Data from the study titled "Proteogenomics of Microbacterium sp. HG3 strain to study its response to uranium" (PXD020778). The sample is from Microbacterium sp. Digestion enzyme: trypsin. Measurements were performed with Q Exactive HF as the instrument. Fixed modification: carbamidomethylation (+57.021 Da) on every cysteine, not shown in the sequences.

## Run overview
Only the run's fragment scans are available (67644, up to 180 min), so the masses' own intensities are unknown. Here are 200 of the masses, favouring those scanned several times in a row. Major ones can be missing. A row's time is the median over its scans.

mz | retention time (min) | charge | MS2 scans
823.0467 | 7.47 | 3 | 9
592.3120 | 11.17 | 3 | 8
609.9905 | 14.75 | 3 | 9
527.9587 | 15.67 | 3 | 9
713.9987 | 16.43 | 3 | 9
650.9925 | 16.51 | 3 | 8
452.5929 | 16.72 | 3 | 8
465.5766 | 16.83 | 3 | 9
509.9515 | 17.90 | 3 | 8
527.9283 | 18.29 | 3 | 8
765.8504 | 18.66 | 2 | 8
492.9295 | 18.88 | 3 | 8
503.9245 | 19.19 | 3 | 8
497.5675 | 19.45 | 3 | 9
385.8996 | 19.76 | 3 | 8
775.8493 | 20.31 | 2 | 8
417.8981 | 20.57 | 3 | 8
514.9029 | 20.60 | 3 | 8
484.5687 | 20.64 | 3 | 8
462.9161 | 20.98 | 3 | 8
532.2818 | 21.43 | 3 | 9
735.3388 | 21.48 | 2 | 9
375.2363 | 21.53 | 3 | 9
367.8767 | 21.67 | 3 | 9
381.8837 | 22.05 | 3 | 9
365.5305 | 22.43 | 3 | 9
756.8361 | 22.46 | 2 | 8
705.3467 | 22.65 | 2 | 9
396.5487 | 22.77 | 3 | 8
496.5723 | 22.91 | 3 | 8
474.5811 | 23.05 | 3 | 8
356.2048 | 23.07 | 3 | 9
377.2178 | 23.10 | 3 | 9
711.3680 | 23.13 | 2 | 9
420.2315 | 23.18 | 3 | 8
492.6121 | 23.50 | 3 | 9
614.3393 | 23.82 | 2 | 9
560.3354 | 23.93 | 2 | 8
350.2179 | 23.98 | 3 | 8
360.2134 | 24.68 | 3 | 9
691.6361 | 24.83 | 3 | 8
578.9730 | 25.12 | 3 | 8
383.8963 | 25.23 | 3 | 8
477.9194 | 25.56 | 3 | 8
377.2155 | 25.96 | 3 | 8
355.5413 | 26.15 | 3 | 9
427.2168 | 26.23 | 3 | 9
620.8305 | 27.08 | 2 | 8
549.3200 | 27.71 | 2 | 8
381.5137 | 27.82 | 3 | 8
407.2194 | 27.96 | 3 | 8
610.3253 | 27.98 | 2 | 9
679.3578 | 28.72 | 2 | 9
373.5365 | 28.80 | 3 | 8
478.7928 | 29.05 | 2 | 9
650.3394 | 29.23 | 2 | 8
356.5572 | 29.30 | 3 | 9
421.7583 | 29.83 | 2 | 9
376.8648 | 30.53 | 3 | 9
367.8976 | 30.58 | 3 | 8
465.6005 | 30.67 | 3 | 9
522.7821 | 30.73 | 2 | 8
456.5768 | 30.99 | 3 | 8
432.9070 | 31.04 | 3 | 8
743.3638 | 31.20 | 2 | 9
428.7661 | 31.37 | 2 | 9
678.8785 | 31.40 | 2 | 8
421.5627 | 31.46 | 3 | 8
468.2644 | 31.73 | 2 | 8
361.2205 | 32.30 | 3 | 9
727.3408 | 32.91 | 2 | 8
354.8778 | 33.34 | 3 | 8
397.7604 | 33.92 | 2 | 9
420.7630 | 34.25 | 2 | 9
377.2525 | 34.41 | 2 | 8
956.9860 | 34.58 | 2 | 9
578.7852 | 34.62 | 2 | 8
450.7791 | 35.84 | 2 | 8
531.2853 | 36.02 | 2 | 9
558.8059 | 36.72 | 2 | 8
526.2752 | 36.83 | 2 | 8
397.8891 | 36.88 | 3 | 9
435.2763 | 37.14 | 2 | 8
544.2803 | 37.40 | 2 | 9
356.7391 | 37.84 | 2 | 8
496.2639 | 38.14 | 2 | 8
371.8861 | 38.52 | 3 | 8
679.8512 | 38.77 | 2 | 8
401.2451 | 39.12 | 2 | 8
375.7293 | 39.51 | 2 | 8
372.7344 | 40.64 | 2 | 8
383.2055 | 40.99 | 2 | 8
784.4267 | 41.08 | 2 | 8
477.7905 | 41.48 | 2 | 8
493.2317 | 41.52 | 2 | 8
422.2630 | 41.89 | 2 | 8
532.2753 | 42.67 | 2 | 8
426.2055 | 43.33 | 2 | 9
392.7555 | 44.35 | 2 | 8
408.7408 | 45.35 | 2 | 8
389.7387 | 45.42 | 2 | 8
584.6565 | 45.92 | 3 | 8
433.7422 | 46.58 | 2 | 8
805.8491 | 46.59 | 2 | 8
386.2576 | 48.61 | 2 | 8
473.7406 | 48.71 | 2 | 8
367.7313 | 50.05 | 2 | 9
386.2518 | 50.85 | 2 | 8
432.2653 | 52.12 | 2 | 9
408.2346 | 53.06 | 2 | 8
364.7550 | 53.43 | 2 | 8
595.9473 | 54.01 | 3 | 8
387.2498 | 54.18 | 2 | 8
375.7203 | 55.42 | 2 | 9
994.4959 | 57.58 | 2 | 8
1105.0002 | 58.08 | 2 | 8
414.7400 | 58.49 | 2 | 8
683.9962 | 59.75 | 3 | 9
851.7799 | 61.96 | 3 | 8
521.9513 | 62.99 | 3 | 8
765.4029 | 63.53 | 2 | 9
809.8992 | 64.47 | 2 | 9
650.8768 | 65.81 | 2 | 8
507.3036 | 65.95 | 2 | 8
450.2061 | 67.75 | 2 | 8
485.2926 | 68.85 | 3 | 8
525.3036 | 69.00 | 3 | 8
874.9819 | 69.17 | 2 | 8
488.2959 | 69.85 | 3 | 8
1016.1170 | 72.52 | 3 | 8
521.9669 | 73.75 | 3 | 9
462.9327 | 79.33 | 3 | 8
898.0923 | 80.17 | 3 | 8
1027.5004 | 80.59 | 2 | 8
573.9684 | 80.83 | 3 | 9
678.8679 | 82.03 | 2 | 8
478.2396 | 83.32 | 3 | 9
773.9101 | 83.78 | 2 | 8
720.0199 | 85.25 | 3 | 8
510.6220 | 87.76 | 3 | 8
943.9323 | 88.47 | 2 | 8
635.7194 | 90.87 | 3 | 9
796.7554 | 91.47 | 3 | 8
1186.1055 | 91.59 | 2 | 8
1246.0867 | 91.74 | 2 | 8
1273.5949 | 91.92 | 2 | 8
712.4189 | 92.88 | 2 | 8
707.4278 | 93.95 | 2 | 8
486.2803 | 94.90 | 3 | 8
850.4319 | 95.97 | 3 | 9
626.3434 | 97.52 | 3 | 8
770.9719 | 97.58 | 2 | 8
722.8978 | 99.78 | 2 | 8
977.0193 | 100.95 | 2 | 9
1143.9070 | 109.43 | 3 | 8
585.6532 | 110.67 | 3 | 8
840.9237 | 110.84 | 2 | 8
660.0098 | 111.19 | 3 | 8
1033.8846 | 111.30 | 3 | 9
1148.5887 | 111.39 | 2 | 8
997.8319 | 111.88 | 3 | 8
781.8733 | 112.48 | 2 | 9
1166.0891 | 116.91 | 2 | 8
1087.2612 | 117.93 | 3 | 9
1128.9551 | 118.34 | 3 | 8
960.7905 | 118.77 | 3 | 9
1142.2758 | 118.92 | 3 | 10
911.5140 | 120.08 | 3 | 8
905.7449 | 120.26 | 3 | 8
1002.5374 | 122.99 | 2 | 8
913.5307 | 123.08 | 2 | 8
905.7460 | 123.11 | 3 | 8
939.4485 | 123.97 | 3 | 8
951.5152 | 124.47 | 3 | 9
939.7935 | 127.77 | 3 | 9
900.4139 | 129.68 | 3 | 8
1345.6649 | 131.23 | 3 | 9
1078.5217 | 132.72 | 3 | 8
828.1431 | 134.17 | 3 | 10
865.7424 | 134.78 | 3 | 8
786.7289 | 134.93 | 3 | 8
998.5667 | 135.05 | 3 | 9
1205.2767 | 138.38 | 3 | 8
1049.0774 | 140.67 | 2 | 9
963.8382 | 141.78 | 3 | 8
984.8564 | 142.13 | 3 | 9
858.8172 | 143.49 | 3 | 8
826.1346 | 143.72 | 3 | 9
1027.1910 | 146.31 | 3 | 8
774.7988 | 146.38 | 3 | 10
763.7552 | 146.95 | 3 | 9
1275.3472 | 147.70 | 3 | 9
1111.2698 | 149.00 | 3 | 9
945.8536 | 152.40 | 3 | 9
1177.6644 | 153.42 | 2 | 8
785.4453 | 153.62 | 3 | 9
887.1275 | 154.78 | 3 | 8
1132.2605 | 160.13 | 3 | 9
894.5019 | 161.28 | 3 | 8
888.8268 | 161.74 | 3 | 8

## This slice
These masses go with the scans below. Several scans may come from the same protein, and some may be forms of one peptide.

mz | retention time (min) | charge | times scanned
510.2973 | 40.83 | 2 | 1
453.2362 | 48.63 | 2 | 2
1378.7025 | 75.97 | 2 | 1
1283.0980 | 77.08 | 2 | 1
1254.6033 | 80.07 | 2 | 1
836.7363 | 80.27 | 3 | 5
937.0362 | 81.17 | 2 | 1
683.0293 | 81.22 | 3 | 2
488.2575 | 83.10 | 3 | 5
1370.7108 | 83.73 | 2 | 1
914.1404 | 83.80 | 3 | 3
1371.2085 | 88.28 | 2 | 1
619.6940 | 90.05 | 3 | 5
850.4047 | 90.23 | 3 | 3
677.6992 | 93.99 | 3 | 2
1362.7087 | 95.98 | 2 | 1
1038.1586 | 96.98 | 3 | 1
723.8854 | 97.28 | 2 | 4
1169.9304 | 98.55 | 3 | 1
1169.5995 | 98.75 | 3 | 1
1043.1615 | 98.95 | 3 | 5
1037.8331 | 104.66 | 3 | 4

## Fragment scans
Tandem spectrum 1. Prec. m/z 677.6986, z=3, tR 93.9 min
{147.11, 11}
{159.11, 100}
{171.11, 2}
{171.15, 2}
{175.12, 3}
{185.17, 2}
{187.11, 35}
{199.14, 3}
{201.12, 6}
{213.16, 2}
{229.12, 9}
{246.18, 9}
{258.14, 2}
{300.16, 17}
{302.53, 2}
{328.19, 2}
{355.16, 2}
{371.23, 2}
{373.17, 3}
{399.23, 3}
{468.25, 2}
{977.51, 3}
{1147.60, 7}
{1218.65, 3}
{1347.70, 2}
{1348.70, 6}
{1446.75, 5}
Interpreted peaks: 147.11 (y1) | 159.11 (a2) | 171.11 (VA internal) | 171.15 (VV-CO internal) | 185.17 (LV-CO internal) | 187.11 (b2) | 199.14 (VV internal) | 201.12 (DL-CO internal) | 213.16 (LV internal) | 229.12 (DL internal) | 246.18 (y2) | 258.14 (b3) | 300.16 (ADL internal) | 328.19 (DLV internal) | 355.16 (b4-H2O) | 373.17 (b4) | 399.23 (VADL internal) | 468.25 (b5-H2O) | 977.51 (y8) | 1147.60 (y10) | 1218.65 (y11) | 1347.70 (y12) | 1446.75 (y13)
What it could be: {"SVADLVVEAGLMSREEVVK": "firm, 99%"}
From: Aspartate ammonia-lyase (PWF71_09765, A0AAJ5V9R9, Microbacterium maritypicum)

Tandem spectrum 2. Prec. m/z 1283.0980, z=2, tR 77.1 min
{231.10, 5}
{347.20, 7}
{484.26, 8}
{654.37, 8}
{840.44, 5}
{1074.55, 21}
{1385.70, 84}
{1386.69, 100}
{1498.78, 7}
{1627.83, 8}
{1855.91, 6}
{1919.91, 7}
Interpreted peaks: 231.10 (b2) | 347.20 (y3) | 484.26 (y4) | 654.37 (y6) | 1074.55 (y9) | 1385.70 (y12) | 1386.69 (y12 iso1) | 1498.78 (y13) | 1627.83 (y14)
What it could be: {"TETDSLGSM(+15.99)EIPVDAYWGIHTAR": "good, 90%"}
From: Aspartate ammonia-lyase (PWF71_09765, A0AAJ5V9R9, Microbacterium maritypicum)

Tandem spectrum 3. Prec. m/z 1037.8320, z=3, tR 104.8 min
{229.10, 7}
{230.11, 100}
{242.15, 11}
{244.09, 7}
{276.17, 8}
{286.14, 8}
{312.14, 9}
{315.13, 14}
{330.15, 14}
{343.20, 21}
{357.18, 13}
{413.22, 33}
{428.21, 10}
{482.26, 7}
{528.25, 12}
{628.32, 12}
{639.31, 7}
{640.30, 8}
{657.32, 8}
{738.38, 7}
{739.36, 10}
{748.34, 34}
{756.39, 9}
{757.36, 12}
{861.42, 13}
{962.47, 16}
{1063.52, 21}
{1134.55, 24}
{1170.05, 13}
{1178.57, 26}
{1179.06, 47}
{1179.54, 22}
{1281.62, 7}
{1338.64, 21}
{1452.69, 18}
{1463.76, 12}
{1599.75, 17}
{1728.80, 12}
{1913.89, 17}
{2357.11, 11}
Interpreted peaks: 229.10 (PM internal) | 230.11 (b2) | 242.15 (QL internal) | 244.09 (QD internal) | 276.17 (y2) | 286.14 (DAV internal) | 312.14 (PMT-H2O internal) | 315.13 (QDA internal) | 330.15 (PMT internal) | 343.20 (b3) | 357.18 (LQD internal) | 413.22 (y3) | 428.21 (LQDA internal) | 528.25 (y4) | 639.31 (b6-H2O) | 657.32 (b6) | 738.38 (b7-H2O) | 739.36 (b7-NH3) | 748.34 (y6) | 756.39 (b7) | 861.42 (y7) | 962.47 (y8) | 1063.52 (y9) | 1134.55 (y10) | 1170.05 (y21-NH3^2) | 1281.62 (y11) | 1338.64 (y12) | 1452.69 (y13) | 1599.75 (y14) | 1728.80 (y15) | 1913.89 (y17)
What it could be: {"TQLQDAVPMTLGQEFNGFATTLGYDHTR": "firm, 99%"}
From: Aspartate ammonia-lyase (PWF71_09765, A0AAJ5V9R9, Microbacterium maritypicum)

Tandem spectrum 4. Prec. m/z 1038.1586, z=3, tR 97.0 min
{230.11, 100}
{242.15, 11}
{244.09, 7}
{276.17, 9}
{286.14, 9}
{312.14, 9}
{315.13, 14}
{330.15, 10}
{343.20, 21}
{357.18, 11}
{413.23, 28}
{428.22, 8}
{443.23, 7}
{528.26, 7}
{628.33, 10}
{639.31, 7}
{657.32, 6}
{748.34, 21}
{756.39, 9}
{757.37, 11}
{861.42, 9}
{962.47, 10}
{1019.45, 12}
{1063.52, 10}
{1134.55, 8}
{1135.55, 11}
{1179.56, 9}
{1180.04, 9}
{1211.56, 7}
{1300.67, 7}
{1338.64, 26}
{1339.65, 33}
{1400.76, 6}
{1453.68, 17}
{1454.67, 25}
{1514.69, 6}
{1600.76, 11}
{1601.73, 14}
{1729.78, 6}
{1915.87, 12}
Interpreted peaks: 230.11 (b2) | 242.15 (QL internal) | 244.09 (QD internal) | 276.17 (y2) | 312.14 (PMT-H2O internal) | 315.13 (QDA internal) | 330.15 (PMT internal) | 343.20 (b3) | 357.18 (LQD internal) | 413.23 (y3) | 428.22 (LQDA internal) | 443.23 (PMTL internal) | 528.26 (y4) | 639.31 (b6-H2O) | 657.32 (b6) | 748.34 (y6) | 756.39 (b7) | 861.42 (y7) | 962.47 (y8) | 1063.52 (y9) | 1134.55 (y10) | 1135.55 (y10 iso1) | 1338.64 (y12) | 1339.65 (y12 iso1)
What it could be: {"TQLQDAVPMTLGQEFNGFATTLGYDHTR with an M+1 precursor": "good, 90%"}
From: Aspartate ammonia-lyase (PWF71_09765, A0AAJ5V9R9, Microbacterium maritypicum)

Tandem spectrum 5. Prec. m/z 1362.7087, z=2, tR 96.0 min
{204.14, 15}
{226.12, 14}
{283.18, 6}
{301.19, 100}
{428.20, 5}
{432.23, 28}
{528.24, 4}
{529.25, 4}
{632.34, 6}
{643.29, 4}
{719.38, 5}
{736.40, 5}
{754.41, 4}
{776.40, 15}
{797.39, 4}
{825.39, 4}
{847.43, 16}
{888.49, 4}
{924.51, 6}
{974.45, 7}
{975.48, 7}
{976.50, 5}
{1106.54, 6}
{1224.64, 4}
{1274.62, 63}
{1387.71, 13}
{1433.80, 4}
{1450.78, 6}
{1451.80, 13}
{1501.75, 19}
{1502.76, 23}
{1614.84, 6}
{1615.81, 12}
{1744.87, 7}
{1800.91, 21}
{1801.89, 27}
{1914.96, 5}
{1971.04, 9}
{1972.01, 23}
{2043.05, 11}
Interpreted peaks: 204.14 (y2) | 226.12 (PQ internal) | 283.18 (y3-H2O) | 301.19 (y3) | 428.20 (PAMQ internal) | 432.23 (y4) | 632.34 (y6) | 719.38 (y7) | 736.40 (b8-H2O) | 754.41 (b8) | 776.40 (y8) | 847.43 (y9) | 924.51 (b10) | 975.48 (y10) | 1106.54 (y11) | 1274.62 (y13) | 1387.71 (y14) | 1450.78 (b15) | 1501.75 (y15) | 1502.76 (y15 iso1) | 1614.84 (y16) | 1800.91 (y18) | 1971.04 (y20)
What it could be: {"LLSSGPQAGLGEINLPAMQAGSSIMPGK": "firm, 99%"}
From: Aspartate ammonia-lyase (PWF71_09765, A0AAJ5V9R9, Microbacterium maritypicum)

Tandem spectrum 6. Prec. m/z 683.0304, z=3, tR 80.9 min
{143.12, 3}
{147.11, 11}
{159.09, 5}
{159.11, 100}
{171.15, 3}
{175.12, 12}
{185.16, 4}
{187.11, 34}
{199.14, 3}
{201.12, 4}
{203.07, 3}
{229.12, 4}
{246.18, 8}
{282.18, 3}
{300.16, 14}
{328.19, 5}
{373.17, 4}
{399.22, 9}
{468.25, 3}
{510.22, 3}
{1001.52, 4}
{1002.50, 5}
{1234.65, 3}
Compared with scan 1, the neutral mass is about 16.00 Da heavier. Shared peaks include scan 1's b2, b4, y1 and y2. Shifted by that mass: that scan's y11 to 1234.65.
Interpreted peaks: 147.11 (y1) | 159.11 (a2) | 171.15 (VV-CO internal) | 187.11 (b2) | 199.14 (VV internal) | 201.12 (DL-CO internal) | 229.12 (DL internal) | 246.18 (y2) | 300.16 (ADL internal) | 328.19 (DLV internal) | 373.17 (b4) | 399.22 (VADL internal) | 468.25 (b5-H2O) | 1234.65 (y11)
What it could be: {"SVADLVVEAGLM(+15.99)SREEVVK": "good, 90%"}
From: Aspartate ammonia-lyase (PWF71_09765, A0AAJ5V9R9, Microbacterium maritypicum)

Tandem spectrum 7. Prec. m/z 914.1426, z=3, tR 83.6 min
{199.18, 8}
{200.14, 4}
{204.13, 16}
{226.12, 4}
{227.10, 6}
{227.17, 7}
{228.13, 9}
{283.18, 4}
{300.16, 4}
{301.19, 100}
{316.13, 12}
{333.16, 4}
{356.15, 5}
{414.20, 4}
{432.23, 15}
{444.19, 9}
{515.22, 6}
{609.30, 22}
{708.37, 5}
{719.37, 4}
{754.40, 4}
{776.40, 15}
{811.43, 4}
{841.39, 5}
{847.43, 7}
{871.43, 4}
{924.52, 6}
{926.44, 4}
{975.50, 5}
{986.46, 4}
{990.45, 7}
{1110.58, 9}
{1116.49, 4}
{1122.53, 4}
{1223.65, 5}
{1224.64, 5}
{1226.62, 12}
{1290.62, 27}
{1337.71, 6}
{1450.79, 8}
Relative to scan 5, the neutral mass is about 16.00 Da heavier. Shared peaks include scan 5's b15, y2, y3, y4, y7, y8, y9 and y10. Shifted by that mass: scan 5's y11 to 1122.53, y13 to 1290.62.
Interpreted peaks: 199.18 (a2) | 200.14 (IN-CO internal) | 204.13 (y2) | 226.12 (PQ internal) | 227.17 (b2) | 228.13 (IN internal) | 283.18 (y3-H2O) | 300.16 (LGE internal) | 301.19 (y3) | 316.13 (PAM(+15.99) internal) | 432.23 (y4) | 444.19 (PAM(+15.99)Q internal) | 515.22 (PAM(+15.99)QA internal) | 719.37 (y7) | 754.40 (b8) | 776.40 (y8) | 811.43 (b9) | 847.43 (y9) | 871.43 (y17-H2O^2) | 924.52 (b10) | 975.50 (y10) | 1110.58 (b12) | 1122.53 (y11) | 1223.65 (b13) | 1226.62 (y13-CH4SO) | 1290.62 (y13) | 1337.71 (b14) | 1450.79 (b15)
What it could be: {"LLSSGPQAGLGEINLPAM(+15.99)QAGSSIMPGK": "firm, 99%"}
From: Aspartate ammonia-lyase (PWF71_09765, A0AAJ5V9R9, Microbacterium maritypicum)

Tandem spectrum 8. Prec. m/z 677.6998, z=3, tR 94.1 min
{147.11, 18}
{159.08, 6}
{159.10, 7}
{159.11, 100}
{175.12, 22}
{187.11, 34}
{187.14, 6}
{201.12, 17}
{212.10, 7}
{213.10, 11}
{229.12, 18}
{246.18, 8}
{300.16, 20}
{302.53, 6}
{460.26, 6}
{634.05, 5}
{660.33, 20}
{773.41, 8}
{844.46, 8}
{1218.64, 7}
The same precursor as scan 1 and at about the same time. Recurring here: scan 1's b2, y1, y2 and y11.
Interpreted peaks: 147.11 (y1) | 159.11 (a2) | 187.11 (b2) | 201.12 (DL-CO internal) | 229.12 (DL internal) | 246.18 (y2) | 300.16 (ADL internal) | 773.41 (y14^2) | 1218.64 (y11)
What it could be: {"SVADLVVEAGLMSREEVVK": "good, 90%"}
From: Aspartate ammonia-lyase (PWF71_09765, A0AAJ5V9R9, Microbacterium maritypicum)

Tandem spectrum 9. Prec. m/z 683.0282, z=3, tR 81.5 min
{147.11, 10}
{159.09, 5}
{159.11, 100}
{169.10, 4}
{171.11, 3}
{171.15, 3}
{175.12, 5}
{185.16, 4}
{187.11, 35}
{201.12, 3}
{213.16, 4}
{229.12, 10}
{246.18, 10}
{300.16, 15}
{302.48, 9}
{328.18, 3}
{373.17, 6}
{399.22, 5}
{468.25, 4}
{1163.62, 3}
The same precursor as scan 6. The peaks in common include scan 6's b2, b4, y1 and y2.
Interpreted peaks: 147.11 (y1) | 159.11 (a2) | 169.10 (b2-H2O) | 171.11 (VA internal) | 185.16 (LV-CO internal) | 187.11 (b2) | 201.12 (DL-CO internal) | 213.16 (LV internal) | 229.12 (DL internal) | 246.18 (y2) | 300.16 (ADL internal) | 328.18 (DLV internal) | 373.17 (b4) | 399.22 (VADL internal) | 468.25 (b5-H2O)
What it could be: {"SVADLVVEAGLM(+15.99)SREEVVK": "good, 90%"}
From: Aspartate ammonia-lyase (PWF71_09765, A0AAJ5V9R9, Microbacterium maritypicum)

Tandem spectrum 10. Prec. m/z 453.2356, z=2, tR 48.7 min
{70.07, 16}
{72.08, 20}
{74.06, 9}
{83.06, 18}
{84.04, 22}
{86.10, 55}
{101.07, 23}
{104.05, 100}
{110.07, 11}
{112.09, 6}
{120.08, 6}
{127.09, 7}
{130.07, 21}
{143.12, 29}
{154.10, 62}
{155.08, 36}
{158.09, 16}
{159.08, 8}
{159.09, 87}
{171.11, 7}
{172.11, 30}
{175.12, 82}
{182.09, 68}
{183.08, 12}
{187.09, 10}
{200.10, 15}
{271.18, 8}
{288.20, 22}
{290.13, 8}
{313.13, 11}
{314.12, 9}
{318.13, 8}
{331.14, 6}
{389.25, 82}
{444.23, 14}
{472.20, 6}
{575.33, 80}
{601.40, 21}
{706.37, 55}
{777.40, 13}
Interpreted peaks: 74.06 (T immonium) | 84.04 (Q-NH3 immonium) | 86.10 (L/I immonium) | 101.07 (a1) | 104.05 (M immonium) | 112.09 (R-NH3 immonium) | 158.09 (y1-NH3) | 159.09 (W immonium) | 172.11 (a2) | 175.12 (y1) | 182.09 (b2-H2O) | 183.08 (b2-NH3) | 200.10 (b2) | 271.18 (y2-NH3) | 288.20 (y2) | 290.13 (MW-CO internal) | 313.13 (b3-H2O) | 314.12 (b3-NH3) | 318.13 (MW internal) | 331.14 (b3) | 389.25 (y3) | 444.23 (p-H2O^2) | 575.33 (y4) | 706.37 (y5) | 777.40 (y6)
What it could be: {"QAMWTLR": "firm, 99%"}
From: Aspartate ammonia-lyase (PWF71_09765, A0AAJ5V9R9, Microbacterium maritypicum)

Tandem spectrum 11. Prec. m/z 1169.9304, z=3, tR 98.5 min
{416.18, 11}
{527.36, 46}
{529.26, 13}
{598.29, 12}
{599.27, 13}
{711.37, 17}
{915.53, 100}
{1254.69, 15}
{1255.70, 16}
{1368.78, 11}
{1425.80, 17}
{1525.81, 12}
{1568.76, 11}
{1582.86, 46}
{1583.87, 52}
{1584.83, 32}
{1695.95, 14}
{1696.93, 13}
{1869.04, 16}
Interpreted peaks: 416.18 (TENA internal) | 527.36 (y5) | 529.26 (b5) | 598.29 (b6-H2O) | 599.27 (b6-NH3) | 711.37 (b7-H2O) | 915.53 (y9) | 1254.69 (y12) | 1255.70 (y12 iso1) | 1582.86 (y16) | 1583.87 (y16 iso1) | 1695.95 (y17)
What it could be: {"LTENASLMFEINM(+15.99)GATAIGTGITTHPGYAPAVLK with an M+2 precursor": "tentative, 40%", "LTENASLM(+15.99)FEINMGATAIGTGITTHPGYAPAVLK with an M+2 precursor": "speculative, 15%", "another sequence or form": "tentative, 45%"}
The fragments leave the site open.
From: Aspartate ammonia-lyase (PWF71_09765, A0AAJ5V9R9, Microbacterium maritypicum), if the peptide is right

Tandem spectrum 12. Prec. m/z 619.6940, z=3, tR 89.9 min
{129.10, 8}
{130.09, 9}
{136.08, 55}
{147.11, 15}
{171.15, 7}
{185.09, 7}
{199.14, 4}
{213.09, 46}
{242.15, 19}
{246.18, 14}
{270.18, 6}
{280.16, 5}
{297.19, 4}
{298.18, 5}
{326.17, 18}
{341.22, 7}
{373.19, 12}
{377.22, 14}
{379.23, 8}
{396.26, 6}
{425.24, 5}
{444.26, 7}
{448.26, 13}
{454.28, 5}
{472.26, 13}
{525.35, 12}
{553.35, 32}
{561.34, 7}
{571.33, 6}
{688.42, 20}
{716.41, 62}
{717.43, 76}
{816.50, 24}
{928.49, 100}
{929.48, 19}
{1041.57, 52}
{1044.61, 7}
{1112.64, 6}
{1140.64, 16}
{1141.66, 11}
Interpreted peaks: 129.10 (y1-H2O) | 130.09 (y1-NH3) | 136.08 (Y immonium) | 147.11 (y1) | 171.15 (VV-CO internal) | 185.09 (PD-CO internal) | 199.14 (VV internal) | 213.09 (PD internal) | 242.15 (GLA internal) | 246.18 (y2) | 270.18 (VGL internal) | 280.16 (PIS-H2O internal) | 298.18 (PIS internal) | 326.17 (PDL internal) | 341.22 (VGLA internal) | 373.19 (GLAM internal) | 377.22 (y3) | 425.24 (PDLV internal) | 448.26 (y4) | 454.28 (b4) | 525.35 (a5) | 553.35 (b5) | 561.34 (y5) | 571.33 (y11^2) | 688.42 (a6) | 716.41 (b6) | 717.43 (y7) | 816.50 (y8) | 928.49 (b8) | 1041.57 (b9) | 1044.61 (y10) | 1112.64 (a10) | 1140.64 (b10) | 1141.66 (y11)
What it could be: {"RPISVYPDLVVGLAMVK": "firm, 99%"}
From: Aspartate ammonia-lyase (PWF71_09765, A0AAJ5V9R9, Microbacterium maritypicum)

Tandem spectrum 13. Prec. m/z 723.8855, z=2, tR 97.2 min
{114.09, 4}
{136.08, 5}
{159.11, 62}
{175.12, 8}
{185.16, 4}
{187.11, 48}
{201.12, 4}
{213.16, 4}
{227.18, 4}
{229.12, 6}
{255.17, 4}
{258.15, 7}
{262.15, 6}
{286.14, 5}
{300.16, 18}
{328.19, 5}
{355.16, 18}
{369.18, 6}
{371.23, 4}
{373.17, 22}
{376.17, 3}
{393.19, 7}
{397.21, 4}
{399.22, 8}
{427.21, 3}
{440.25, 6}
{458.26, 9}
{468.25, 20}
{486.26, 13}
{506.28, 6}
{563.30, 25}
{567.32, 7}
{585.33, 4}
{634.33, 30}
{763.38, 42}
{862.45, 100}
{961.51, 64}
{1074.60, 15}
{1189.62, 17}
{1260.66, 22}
Against scan 1, this peptide measures about 584.32 Da lighter. The peaks in common include scan 1's b2, b3 and b4. Shifted by that mass: scan 1's y8 to 393.19 (y3 here), y10 to 563.30 (y5 here), y11 to 634.33 (y6 here), y12 to 763.38 (y7 here), y13 to 862.45 (y8 here).
Interpreted peaks: 159.11 (a2) | 175.12 (y1) | 185.16 (LV-CO internal) | 187.11 (b2) | 201.12 (DL-CO internal) | 213.16 (LV internal) | 229.12 (DL internal) | 258.15 (b3) | 262.15 (y2) | 286.14 (VAD internal) | 300.16 (ADL internal) | 328.19 (DLV internal) | 355.16 (b4-H2O) | 373.17 (b4) | 376.17 (y3-NH3) | 393.19 (y3) | 399.22 (VADL internal) | 458.26 (a5) | 468.25 (b5-H2O) | 486.26 (b5) | 506.28 (y4) | 563.30 (y5) | 567.32 (b6-H2O) | 585.33 (b6) | 634.33 (y6) | 763.38 (y7) | 862.45 (y8) | 961.51 (y9) | 1074.60 (y10) | 1189.62 (y11) | 1260.66 (y12)
What it could be: {"SVADLVVEAGLMSR": "firm, 99%"}
From: Aspartate ammonia-lyase (PWF71_09765, A0AAJ5V9R9, Microbacterium maritypicum)

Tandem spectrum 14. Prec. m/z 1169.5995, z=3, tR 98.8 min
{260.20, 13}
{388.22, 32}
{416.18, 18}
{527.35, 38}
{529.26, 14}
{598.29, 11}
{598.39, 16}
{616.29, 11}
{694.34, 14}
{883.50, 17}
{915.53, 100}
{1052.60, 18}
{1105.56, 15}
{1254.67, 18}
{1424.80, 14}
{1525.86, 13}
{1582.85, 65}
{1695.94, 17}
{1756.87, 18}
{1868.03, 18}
Interpreted peaks: 260.20 (y2) | 416.18 (TENA internal) | 527.35 (y5) | 529.26 (b5) | 598.29 (b6-H2O) | 598.39 (y6) | 616.29 (b6) | 915.53 (y9) | 1052.60 (y10) | 1254.67 (y12) | 1424.80 (y14) | 1525.86 (y15) | 1582.85 (y16) | 1695.94 (y17) | 1868.03 (y19)
What it could be: {"LTENASLMFEINM(+15.99)GATAIGTGITTHPGYAPAVLK with an M+1 precursor": "tentative, 55%", "LTENASLM(+15.99)FEINMGATAIGTGITTHPGYAPAVLK with an M+1 precursor": "speculative, 35%"}
The fragments leave the site open.
From: Aspartate ammonia-lyase (PWF71_09765, A0AAJ5V9R9, Microbacterium maritypicum)

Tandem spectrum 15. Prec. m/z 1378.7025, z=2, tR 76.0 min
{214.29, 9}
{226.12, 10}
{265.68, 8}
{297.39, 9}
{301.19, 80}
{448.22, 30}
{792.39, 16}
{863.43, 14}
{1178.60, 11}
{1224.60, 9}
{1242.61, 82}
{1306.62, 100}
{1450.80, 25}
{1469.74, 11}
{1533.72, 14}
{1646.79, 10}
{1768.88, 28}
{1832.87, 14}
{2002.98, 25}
Compared with scan 7, the neutral mass is about 15.98 Da heavier. Shared peaks include that scan's b15 and y3. Shifted by that mass: that scan's y4 to 448.22, y8 to 792.39, y13 to 1306.62.
Interpreted peaks: 226.12 (PQ internal) | 301.19 (y3) | 448.22 (y4) | 792.39 (y8) | 863.43 (y9) | 1178.60 (y24^2) | 1306.62 (y13) | 1450.80 (b15) | 1469.74 (y15-CH4SO) | 1533.72 (y15) | 1646.79 (y16) | 1832.87 (y18) | 2002.98 (y20)
What it could be: {"LLSSGPQAGLGEINLPAM(+15.99)QAGSSIM(+15.99)PGK": "good, 90%"}
From: Aspartate ammonia-lyase (PWF71_09765, A0AAJ5V9R9, Microbacterium maritypicum)

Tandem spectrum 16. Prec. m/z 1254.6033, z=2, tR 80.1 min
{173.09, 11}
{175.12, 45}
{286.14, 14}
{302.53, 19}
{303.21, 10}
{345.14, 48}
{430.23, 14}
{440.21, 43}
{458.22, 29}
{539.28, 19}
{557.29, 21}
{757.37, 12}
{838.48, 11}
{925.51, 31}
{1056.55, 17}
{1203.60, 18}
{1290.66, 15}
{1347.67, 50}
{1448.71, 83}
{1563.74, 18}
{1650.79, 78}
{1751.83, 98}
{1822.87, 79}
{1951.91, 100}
Interpreted peaks: 173.09 (b2) | 175.12 (y1) | 286.14 (GDL internal) | 303.21 (y2) | 345.14 (b4) | 430.23 (a5) | 440.21 (b5-H2O) | 458.22 (b5) | 539.28 (b6-H2O) | 557.29 (b6) | 757.37 (b8) | 838.48 (y7) | 925.51 (y8) | 1056.55 (y9) | 1203.60 (y10) | 1290.66 (y11) | 1347.67 (y12) | 1448.71 (y13) | 1563.74 (y14) | 1650.79 (y15) | 1751.83 (y16) | 1822.87 (y17) | 1951.91 (y18)
What it could be: {"TAGDLVEATSDTGSFMSFSSTLKR": "firm, 99%"}
From: Aspartate ammonia-lyase (PWF71_09765, A0AAJ5V9R9, Microbacterium maritypicum)

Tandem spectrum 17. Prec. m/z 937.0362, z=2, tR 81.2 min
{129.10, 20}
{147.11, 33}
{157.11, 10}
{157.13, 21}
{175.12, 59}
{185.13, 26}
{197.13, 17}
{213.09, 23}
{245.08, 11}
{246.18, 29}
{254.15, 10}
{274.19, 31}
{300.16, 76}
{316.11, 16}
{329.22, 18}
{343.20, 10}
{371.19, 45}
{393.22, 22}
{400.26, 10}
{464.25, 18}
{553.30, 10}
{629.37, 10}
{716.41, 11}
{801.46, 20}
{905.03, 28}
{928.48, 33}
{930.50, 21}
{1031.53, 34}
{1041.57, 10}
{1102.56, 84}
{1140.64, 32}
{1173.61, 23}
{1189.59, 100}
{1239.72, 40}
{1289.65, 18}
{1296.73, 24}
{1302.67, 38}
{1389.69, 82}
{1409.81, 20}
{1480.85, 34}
Against scan 12, the neutral mass is about 16.00 Da heavier. Shared peaks include scan 12's b6, b8, b9, b10, y1 and y2. Shifted by that mass: that scan's y3 to 393.22, y4 to 464.25.
Interpreted peaks: 129.10 (y1-H2O) | 147.11 (y1) | 246.18 (y2) | 329.22 (y3-CH4SO) | 393.22 (y3) | 400.26 (y4-CH4SO) | 464.25 (y4) | 716.41 (b6) | 801.46 (y15-H2O^2) | 905.03 (p-CH4SO^2) | 928.48 (b8) | 1041.57 (b9) | 1140.64 (b10) | 1239.72 (b11) | 1296.73 (b12) | 1409.81 (b13) | 1480.85 (b14)
What it could be: {"RPISVYPDLVVGLAM(+15.99)VK": "firm, 99%"}
From: Aspartate ammonia-lyase (PWF71_09765, A0AAJ5V9R9, Microbacterium maritypicum)
Probably co-isolated: ALDALSLSGDEATGANIVR (2+), giving 175.12 (y1) | 185.13 (b2) | 274.19 (y2) | 300.16 (b3) | 371.19 (b4) | 930.50 (y9) | 1189.59 (y12) | 1302.67 (y13)

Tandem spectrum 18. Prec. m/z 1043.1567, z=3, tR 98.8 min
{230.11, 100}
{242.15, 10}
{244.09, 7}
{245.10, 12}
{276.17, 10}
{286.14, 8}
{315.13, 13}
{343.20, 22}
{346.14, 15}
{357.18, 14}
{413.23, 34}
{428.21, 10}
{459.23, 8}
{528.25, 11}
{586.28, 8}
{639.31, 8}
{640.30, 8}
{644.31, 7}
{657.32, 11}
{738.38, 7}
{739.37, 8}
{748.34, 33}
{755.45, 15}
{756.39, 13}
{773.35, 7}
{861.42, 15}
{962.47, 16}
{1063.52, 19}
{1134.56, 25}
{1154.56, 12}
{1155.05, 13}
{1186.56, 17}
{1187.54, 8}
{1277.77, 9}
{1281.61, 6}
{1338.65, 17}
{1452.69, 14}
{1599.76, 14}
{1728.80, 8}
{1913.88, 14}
Against scan 3, the neutral mass is about 15.97 Da heavier. Shared peaks include that scan's y9, y10, y11, y12, y13, y14, y15 and y17.
Interpreted peaks: 230.11 (b2) | 242.15 (QL internal) | 244.09 (QD internal) | 245.10 (PM(+15.99) internal) | 276.17 (y2) | 286.14 (DAV internal) | 315.13 (QDA internal) | 343.20 (b3) | 346.14 (PM(+15.99)T internal) | 357.18 (LQD internal) | 413.23 (y3) | 428.21 (LQDA internal) | 459.23 (PM(+15.99)TL internal) | 528.25 (y4) | 586.28 (b5) | 639.31 (b6-H2O) | 640.30 (b6-NH3) | 644.31 (PM(+15.99)TLGQ internal) | 657.32 (b6) | 738.38 (b7-H2O) | 739.37 (b7-NH3) | 748.34 (y6) | 756.39 (b7) | 861.42 (y7) | 962.47 (y8) | 1063.52 (y9) | 1134.56 (y10) | 1154.56 (y21-CH4SO^2) | 1186.56 (y21^2) | 1281.61 (y11) | 1338.65 (y12) | 1452.69 (y13) | 1599.76 (y14) | 1728.80 (y15) | 1913.88 (y17)
What it could be: {"TQLQDAVPM(+15.99)TLGQEFNGFATTLGYDHTR": "good, 90%"}
From: Aspartate ammonia-lyase (PWF71_09765, A0AAJ5V9R9, Microbacterium maritypicum)

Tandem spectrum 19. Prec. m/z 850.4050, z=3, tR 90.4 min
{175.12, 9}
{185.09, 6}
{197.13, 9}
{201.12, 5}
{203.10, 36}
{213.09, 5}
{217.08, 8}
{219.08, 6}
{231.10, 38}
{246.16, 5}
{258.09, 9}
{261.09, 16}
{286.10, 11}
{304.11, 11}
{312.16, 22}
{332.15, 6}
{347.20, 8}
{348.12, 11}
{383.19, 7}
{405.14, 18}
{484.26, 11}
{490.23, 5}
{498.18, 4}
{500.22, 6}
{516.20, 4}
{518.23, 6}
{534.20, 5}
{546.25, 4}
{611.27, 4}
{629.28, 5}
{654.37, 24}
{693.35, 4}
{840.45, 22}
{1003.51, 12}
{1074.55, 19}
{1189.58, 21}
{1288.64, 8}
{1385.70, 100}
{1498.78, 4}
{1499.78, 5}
Compared with scan 2, the neutral mass is about 15.99 Da lighter. The peaks in common include that scan's b2, y3, y4, y6, y9, y12 and y13.
Interpreted peaks: 175.12 (y1) | 197.13 (PV internal) | 201.12 (SL internal) | 203.10 (a2) | 213.09 (b2-H2O) | 217.08 (TD internal) | 219.08 (SM internal) | 231.10 (b2) | 246.16 (y2) | 261.09 (ME internal) | 286.10 (TDS-H2O internal) | 304.11 (TDS internal) | 312.16 (PVD internal) | 332.15 (b3) | 347.20 (y3) | 348.12 (SME internal) | 383.19 (PVDA internal) | 405.14 (GSME internal) | 484.26 (y4) | 516.20 (b5-H2O) | 534.20 (b5) | 546.25 (PVDAY internal) | 629.28 (b6-H2O) | 654.37 (y6) | 693.35 (y12^2) | 840.45 (y7) | 1003.51 (y8) | 1074.55 (y9) | 1189.58 (y10) | 1288.64 (y11) | 1385.70 (y12) | 1498.78 (y13) | 1499.78 (y13 iso1)
What it could be: {"TETDSLGSMEIPVDAYWGIHTAR": "firm, 99%"}
From: Aspartate ammonia-lyase (PWF71_09765, A0AAJ5V9R9, Microbacterium maritypicum)

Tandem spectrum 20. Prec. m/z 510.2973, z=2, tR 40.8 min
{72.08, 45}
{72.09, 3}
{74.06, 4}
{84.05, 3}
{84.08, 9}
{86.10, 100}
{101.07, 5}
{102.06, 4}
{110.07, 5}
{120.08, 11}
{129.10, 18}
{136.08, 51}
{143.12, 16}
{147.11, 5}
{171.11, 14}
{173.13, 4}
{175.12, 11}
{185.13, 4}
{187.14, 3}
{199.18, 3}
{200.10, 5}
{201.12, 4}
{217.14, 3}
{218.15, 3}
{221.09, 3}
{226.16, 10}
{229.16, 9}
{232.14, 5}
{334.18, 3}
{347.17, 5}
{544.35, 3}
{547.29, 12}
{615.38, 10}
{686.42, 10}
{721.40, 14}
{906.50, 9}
Interpreted peaks: 84.08 (K-NH3 immonium) | 86.10 (L/I immonium) | 129.10 (y1-H2O) | 136.08 (Y immonium) | 143.12 (a2) | 147.11 (y1) | 171.11 (b2) | 185.13 (AL internal) | 201.12 (y2-NH3) | 218.15 (y2) | 221.09 (GY internal) | 334.18 (b3) | 544.35 (y6) | 547.29 (b6) | 615.38 (y7) | 686.42 (y8) | 906.50 (y10)
What it could be: {"IGYAAAAALAK": "firm, 99%"}
From: Aspartate ammonia-lyase (PWF71_09765, A0AAJ5V9R9, Microbacterium maritypicum)

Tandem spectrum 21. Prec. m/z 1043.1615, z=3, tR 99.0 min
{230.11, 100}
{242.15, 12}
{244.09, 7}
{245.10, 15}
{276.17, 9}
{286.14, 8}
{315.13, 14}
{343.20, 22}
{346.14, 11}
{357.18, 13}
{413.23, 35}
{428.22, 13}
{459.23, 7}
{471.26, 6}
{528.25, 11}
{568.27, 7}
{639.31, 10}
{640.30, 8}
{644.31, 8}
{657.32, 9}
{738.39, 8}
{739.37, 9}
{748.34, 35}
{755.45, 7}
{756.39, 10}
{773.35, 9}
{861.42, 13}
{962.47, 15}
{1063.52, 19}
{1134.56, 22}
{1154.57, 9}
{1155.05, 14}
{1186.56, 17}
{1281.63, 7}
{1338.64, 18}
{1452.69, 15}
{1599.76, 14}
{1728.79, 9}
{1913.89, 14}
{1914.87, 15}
Same precursor as scan 18 and at about the same time. The peaks in common include scan 18's y10, y11, y12, y13, y14, y15, y17 and y21^2.
Interpreted peaks: 230.11 (b2) | 242.15 (QL internal) | 244.09 (QD internal) | 245.10 (PM(+15.99) internal) | 276.17 (y2) | 286.14 (DAV internal) | 315.13 (QDA internal) | 343.20 (b3) | 346.14 (PM(+15.99)T internal) | 357.18 (LQD internal) | 413.23 (y3) | 428.22 (LQDA internal) | 459.23 (PM(+15.99)TL internal) | 471.26 (b4) | 528.25 (y4) | 568.27 (b5-H2O) | 639.31 (b6-H2O) | 640.30 (b6-NH3) | 644.31 (PM(+15.99)TLGQ internal) | 657.32 (b6) | 738.39 (b7-H2O) | 739.37 (b7-NH3) | 748.34 (y6) | 756.39 (b7) | 861.42 (y7) | 962.47 (y8) | 1063.52 (y9) | 1134.56 (y10) | 1186.56 (y21^2) | 1281.63 (y11) | 1338.64 (y12) | 1452.69 (y13) | 1599.76 (y14) | 1728.79 (y15) | 1913.89 (y17)
What it could be: {"TQLQDAVPM(+15.99)TLGQEFNGFATTLGYDHTR": "firm, 99%"}
From: Aspartate ammonia-lyase (PWF71_09765, A0AAJ5V9R9, Microbacterium maritypicum)

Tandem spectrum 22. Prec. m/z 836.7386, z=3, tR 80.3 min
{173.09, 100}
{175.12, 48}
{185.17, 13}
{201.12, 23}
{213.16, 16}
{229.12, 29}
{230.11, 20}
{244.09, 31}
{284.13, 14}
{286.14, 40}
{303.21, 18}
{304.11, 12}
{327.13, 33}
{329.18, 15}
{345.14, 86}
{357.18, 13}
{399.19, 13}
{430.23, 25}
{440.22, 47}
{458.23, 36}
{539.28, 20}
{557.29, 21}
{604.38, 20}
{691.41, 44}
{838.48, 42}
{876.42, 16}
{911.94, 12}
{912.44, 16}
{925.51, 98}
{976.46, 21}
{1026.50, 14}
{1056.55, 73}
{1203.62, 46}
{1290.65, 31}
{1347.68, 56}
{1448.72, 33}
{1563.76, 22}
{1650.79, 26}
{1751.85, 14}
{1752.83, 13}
The same neutral mass as scan 16, in a different charge state and at about the same time. Recurring here: scan 16's y8, y9, y10, y11, y12, y13, y14 and y15.
Interpreted peaks: 173.09 (b2) | 175.12 (y1) | 185.17 (LV-CO internal) | 201.12 (DL-CO internal) | 213.16 (LV internal) | 229.12 (DL internal) | 230.11 (b3) | 244.09 (AGD internal) | 286.14 (GDL internal) | 303.21 (y2) | 304.11 (TSD internal) | 327.13 (b4-H2O) | 345.14 (b4) | 357.18 (AGDL internal) | 430.23 (a5) | 440.22 (b5-H2O) | 458.23 (b5) | 539.28 (b6-H2O) | 557.29 (b6) | 604.38 (y5) | 691.41 (y6) | 838.48 (y7) | 876.42 (y16^2) | 911.94 (y17^2) | 912.44 (y17^2 iso1) | 925.51 (y8) | 976.46 (y18^2) | 1056.55 (y9) | 1203.62 (y10) | 1290.65 (y11) | 1347.68 (y12) | 1448.72 (y13) | 1563.76 (y14) | 1650.79 (y15)
What it could be: {"TAGDLVEATSDTGSFMSFSSTLKR": "firm, 99%"}
From: Aspartate ammonia-lyase (PWF71_09765, A0AAJ5V9R9, Microbacterium maritypicum)

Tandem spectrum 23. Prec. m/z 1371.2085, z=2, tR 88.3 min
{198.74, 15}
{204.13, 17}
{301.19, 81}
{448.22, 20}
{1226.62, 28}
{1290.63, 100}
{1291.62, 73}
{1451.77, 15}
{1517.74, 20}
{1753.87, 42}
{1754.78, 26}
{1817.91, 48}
Interpreted peaks: 204.13 (y2) | 301.19 (y3) | 448.22 (y4) | 1226.62 (y13-CH4SO) | 1517.74 (y15)
What it could be: {"LLSSGPQAGLGEINLPAMQAGSSIM(+15.99)PGK with an M+1 precursor": "tentative, 55%", "another sequence or form": "tentative, 45%"}
From: Aspartate ammonia-lyase (PWF71_09765, A0AAJ5V9R9, Microbacterium maritypicum), if the peptide is right

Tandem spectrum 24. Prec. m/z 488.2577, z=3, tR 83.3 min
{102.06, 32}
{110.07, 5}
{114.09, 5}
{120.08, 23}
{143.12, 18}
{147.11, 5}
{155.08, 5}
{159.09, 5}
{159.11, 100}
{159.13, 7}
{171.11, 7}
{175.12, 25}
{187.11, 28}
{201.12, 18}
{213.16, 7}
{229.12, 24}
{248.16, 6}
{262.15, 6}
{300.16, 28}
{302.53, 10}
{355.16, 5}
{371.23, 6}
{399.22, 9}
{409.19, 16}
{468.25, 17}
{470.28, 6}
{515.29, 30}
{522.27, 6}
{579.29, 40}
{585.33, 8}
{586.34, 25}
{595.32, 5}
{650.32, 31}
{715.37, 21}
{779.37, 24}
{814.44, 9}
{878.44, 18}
Compared with scan 13, this peptide measures about 15.99 Da heavier. Shared peaks include scan 13's b2, b6, y1 and y2. Shifted by that mass: scan 13's y3 to 409.19, y4 to 522.27, y5 to 579.29, y6 to 650.32, y7 to 779.37.
Interpreted peaks: 102.06 (E immonium) | 143.12 (VA-CO internal) | 159.11 (a2) | 171.11 (VA internal) | 175.12 (y1) | 187.11 (b2) | 201.12 (DL-CO internal) | 213.16 (LV internal) | 229.12 (DL internal) | 262.15 (y2) | 300.16 (ADL internal) | 355.16 (b4-H2O) | 399.22 (VADL internal) | 409.19 (y3) | 468.25 (b5-H2O) | 515.29 (y5-CH4SO) | 522.27 (y4) | 579.29 (y5) | 585.33 (b6) | 586.34 (y6-CH4SO) | 650.32 (y6) | 715.37 (y7-CH4SO) | 779.37 (y7) | 814.44 (y8-CH4SO) | 878.44 (y8)
What it could be: {"SVADLVVEAGLM(+15.99)SR": "firm, 99%"}
From: Aspartate ammonia-lyase (PWF71_09765, A0AAJ5V9R9, Microbacterium maritypicum)

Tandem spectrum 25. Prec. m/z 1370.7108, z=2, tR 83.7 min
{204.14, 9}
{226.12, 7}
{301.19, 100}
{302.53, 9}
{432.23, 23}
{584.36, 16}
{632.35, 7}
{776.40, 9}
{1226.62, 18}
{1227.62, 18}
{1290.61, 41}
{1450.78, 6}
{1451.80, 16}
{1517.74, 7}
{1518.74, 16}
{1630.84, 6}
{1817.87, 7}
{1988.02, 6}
The same neutral mass as scan 7, at another charge and at about the same time. Shared peaks include that scan's b15, y2, y3, y4, y8 and y13.
Interpreted peaks: 204.14 (y2) | 226.12 (PQ internal) | 301.19 (y3) | 432.23 (y4) | 632.35 (y6) | 776.40 (y8) | 1226.62 (y13-CH4SO) | 1227.62 (y13-CH4SO iso1) | 1290.61 (y13) | 1450.78 (b15) | 1517.74 (y15) | 1630.84 (y16)
What it could be: {"LLSSGPQAGLGEINLPAM(+15.99)QAGSSIMPGK": "good, 90%"}
From: Aspartate ammonia-lyase (PWF71_09765, A0AAJ5V9R9, Microbacterium maritypicum)

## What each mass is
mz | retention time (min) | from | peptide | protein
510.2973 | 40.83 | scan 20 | IGYAAAAALAK | Aspartate ammonia-lyase (A0AAJ5V9R9)
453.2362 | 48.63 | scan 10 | QAMWTLR | Aspartate ammonia-lyase (A0AAJ5V9R9)
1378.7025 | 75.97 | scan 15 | LLSSGPQAGLGEINLPAM(+15.99)QAGSSIM(+15.99)PGK | Aspartate ammonia-lyase (A0AAJ5V9R9)
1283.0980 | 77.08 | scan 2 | TETDSLGSM(+15.99)EIPVDAYWGIHTAR | Aspartate ammonia-lyase (A0AAJ5V9R9)
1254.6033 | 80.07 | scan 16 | TAGDLVEATSDTGSFMSFSSTLKR | Aspartate ammonia-lyase (A0AAJ5V9R9)
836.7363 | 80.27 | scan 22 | TAGDLVEATSDTGSFMSFSSTLKR | Aspartate ammonia-lyase (A0AAJ5V9R9)
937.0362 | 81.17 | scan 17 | RPISVYPDLVVGLAM(+15.99)VK | Aspartate ammonia-lyase (A0AAJ5V9R9)
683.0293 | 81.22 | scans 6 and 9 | SVADLVVEAGLM(+15.99)SREEVVK | Aspartate ammonia-lyase (A0AAJ5V9R9)
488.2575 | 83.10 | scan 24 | SVADLVVEAGLM(+15.99)SR | Aspartate ammonia-lyase (A0AAJ5V9R9)
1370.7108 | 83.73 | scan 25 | LLSSGPQAGLGEINLPAM(+15.99)QAGSSIMPGK | Aspartate ammonia-lyase (A0AAJ5V9R9)
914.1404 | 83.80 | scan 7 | LLSSGPQAGLGEINLPAM(+15.99)QAGSSIMPGK | Aspartate ammonia-lyase (A0AAJ5V9R9)
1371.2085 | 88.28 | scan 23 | LLSSGPQAGLGEINLPAMQAGSSIM(+15.99)PGK with an M+1 precursor (uncertain) | Aspartate ammonia-lyase (A0AAJ5V9R9), if the peptide is right
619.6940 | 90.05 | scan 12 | RPISVYPDLVVGLAMVK | Aspartate ammonia-lyase (A0AAJ5V9R9)
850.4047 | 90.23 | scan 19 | TETDSLGSMEIPVDAYWGIHTAR | Aspartate ammonia-lyase (A0AAJ5V9R9)
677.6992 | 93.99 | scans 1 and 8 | SVADLVVEAGLMSREEVVK | Aspartate ammonia-lyase (A0AAJ5V9R9)
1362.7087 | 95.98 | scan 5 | LLSSGPQAGLGEINLPAMQAGSSIMPGK | Aspartate ammonia-lyase (A0AAJ5V9R9)
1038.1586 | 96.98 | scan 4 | TQLQDAVPMTLGQEFNGFATTLGYDHTR with an M+1 precursor | Aspartate ammonia-lyase (A0AAJ5V9R9)
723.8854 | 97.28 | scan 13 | SVADLVVEAGLMSR | Aspartate ammonia-lyase (A0AAJ5V9R9)
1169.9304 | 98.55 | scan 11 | LTENASLMFEINM(+15.99)GATAIGTGITTHPGYAPAVLK with an M+2 precursor (only a guess) | Aspartate ammonia-lyase (A0AAJ5V9R9), if the peptide is right
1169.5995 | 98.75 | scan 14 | LTENASLMFEINM(+15.99)GATAIGTGITTHPGYAPAVLK with an M+1 precursor (site uncertain) | Aspartate ammonia-lyase (A0AAJ5V9R9)
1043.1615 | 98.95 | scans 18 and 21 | TQLQDAVPM(+15.99)TLGQEFNGFATTLGYDHTR | Aspartate ammonia-lyase (A0AAJ5V9R9)
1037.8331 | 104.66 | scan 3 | TQLQDAVPMTLGQEFNGFATTLGYDHTR | Aspartate ammonia-lyase (A0AAJ5V9R9)

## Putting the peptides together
- Scans 1, 2, 3, 4, 5, 6, 7, 8, 9, 10, 12, 13, 14, 15, 16, 17, 18, 19, 20, 21, 22, 24 and 25: 10 peptides of Aspartate ammonia-lyase (PWF71_09765, A0AAJ5V9R9, Microbacterium maritypicum). These scans cover residues 11-33, 43-59, 193-254, 266-289, 303-330, 384-390, 422-432 and 440-458 of its 486 residues. Scans 11 and 23 may belong here too.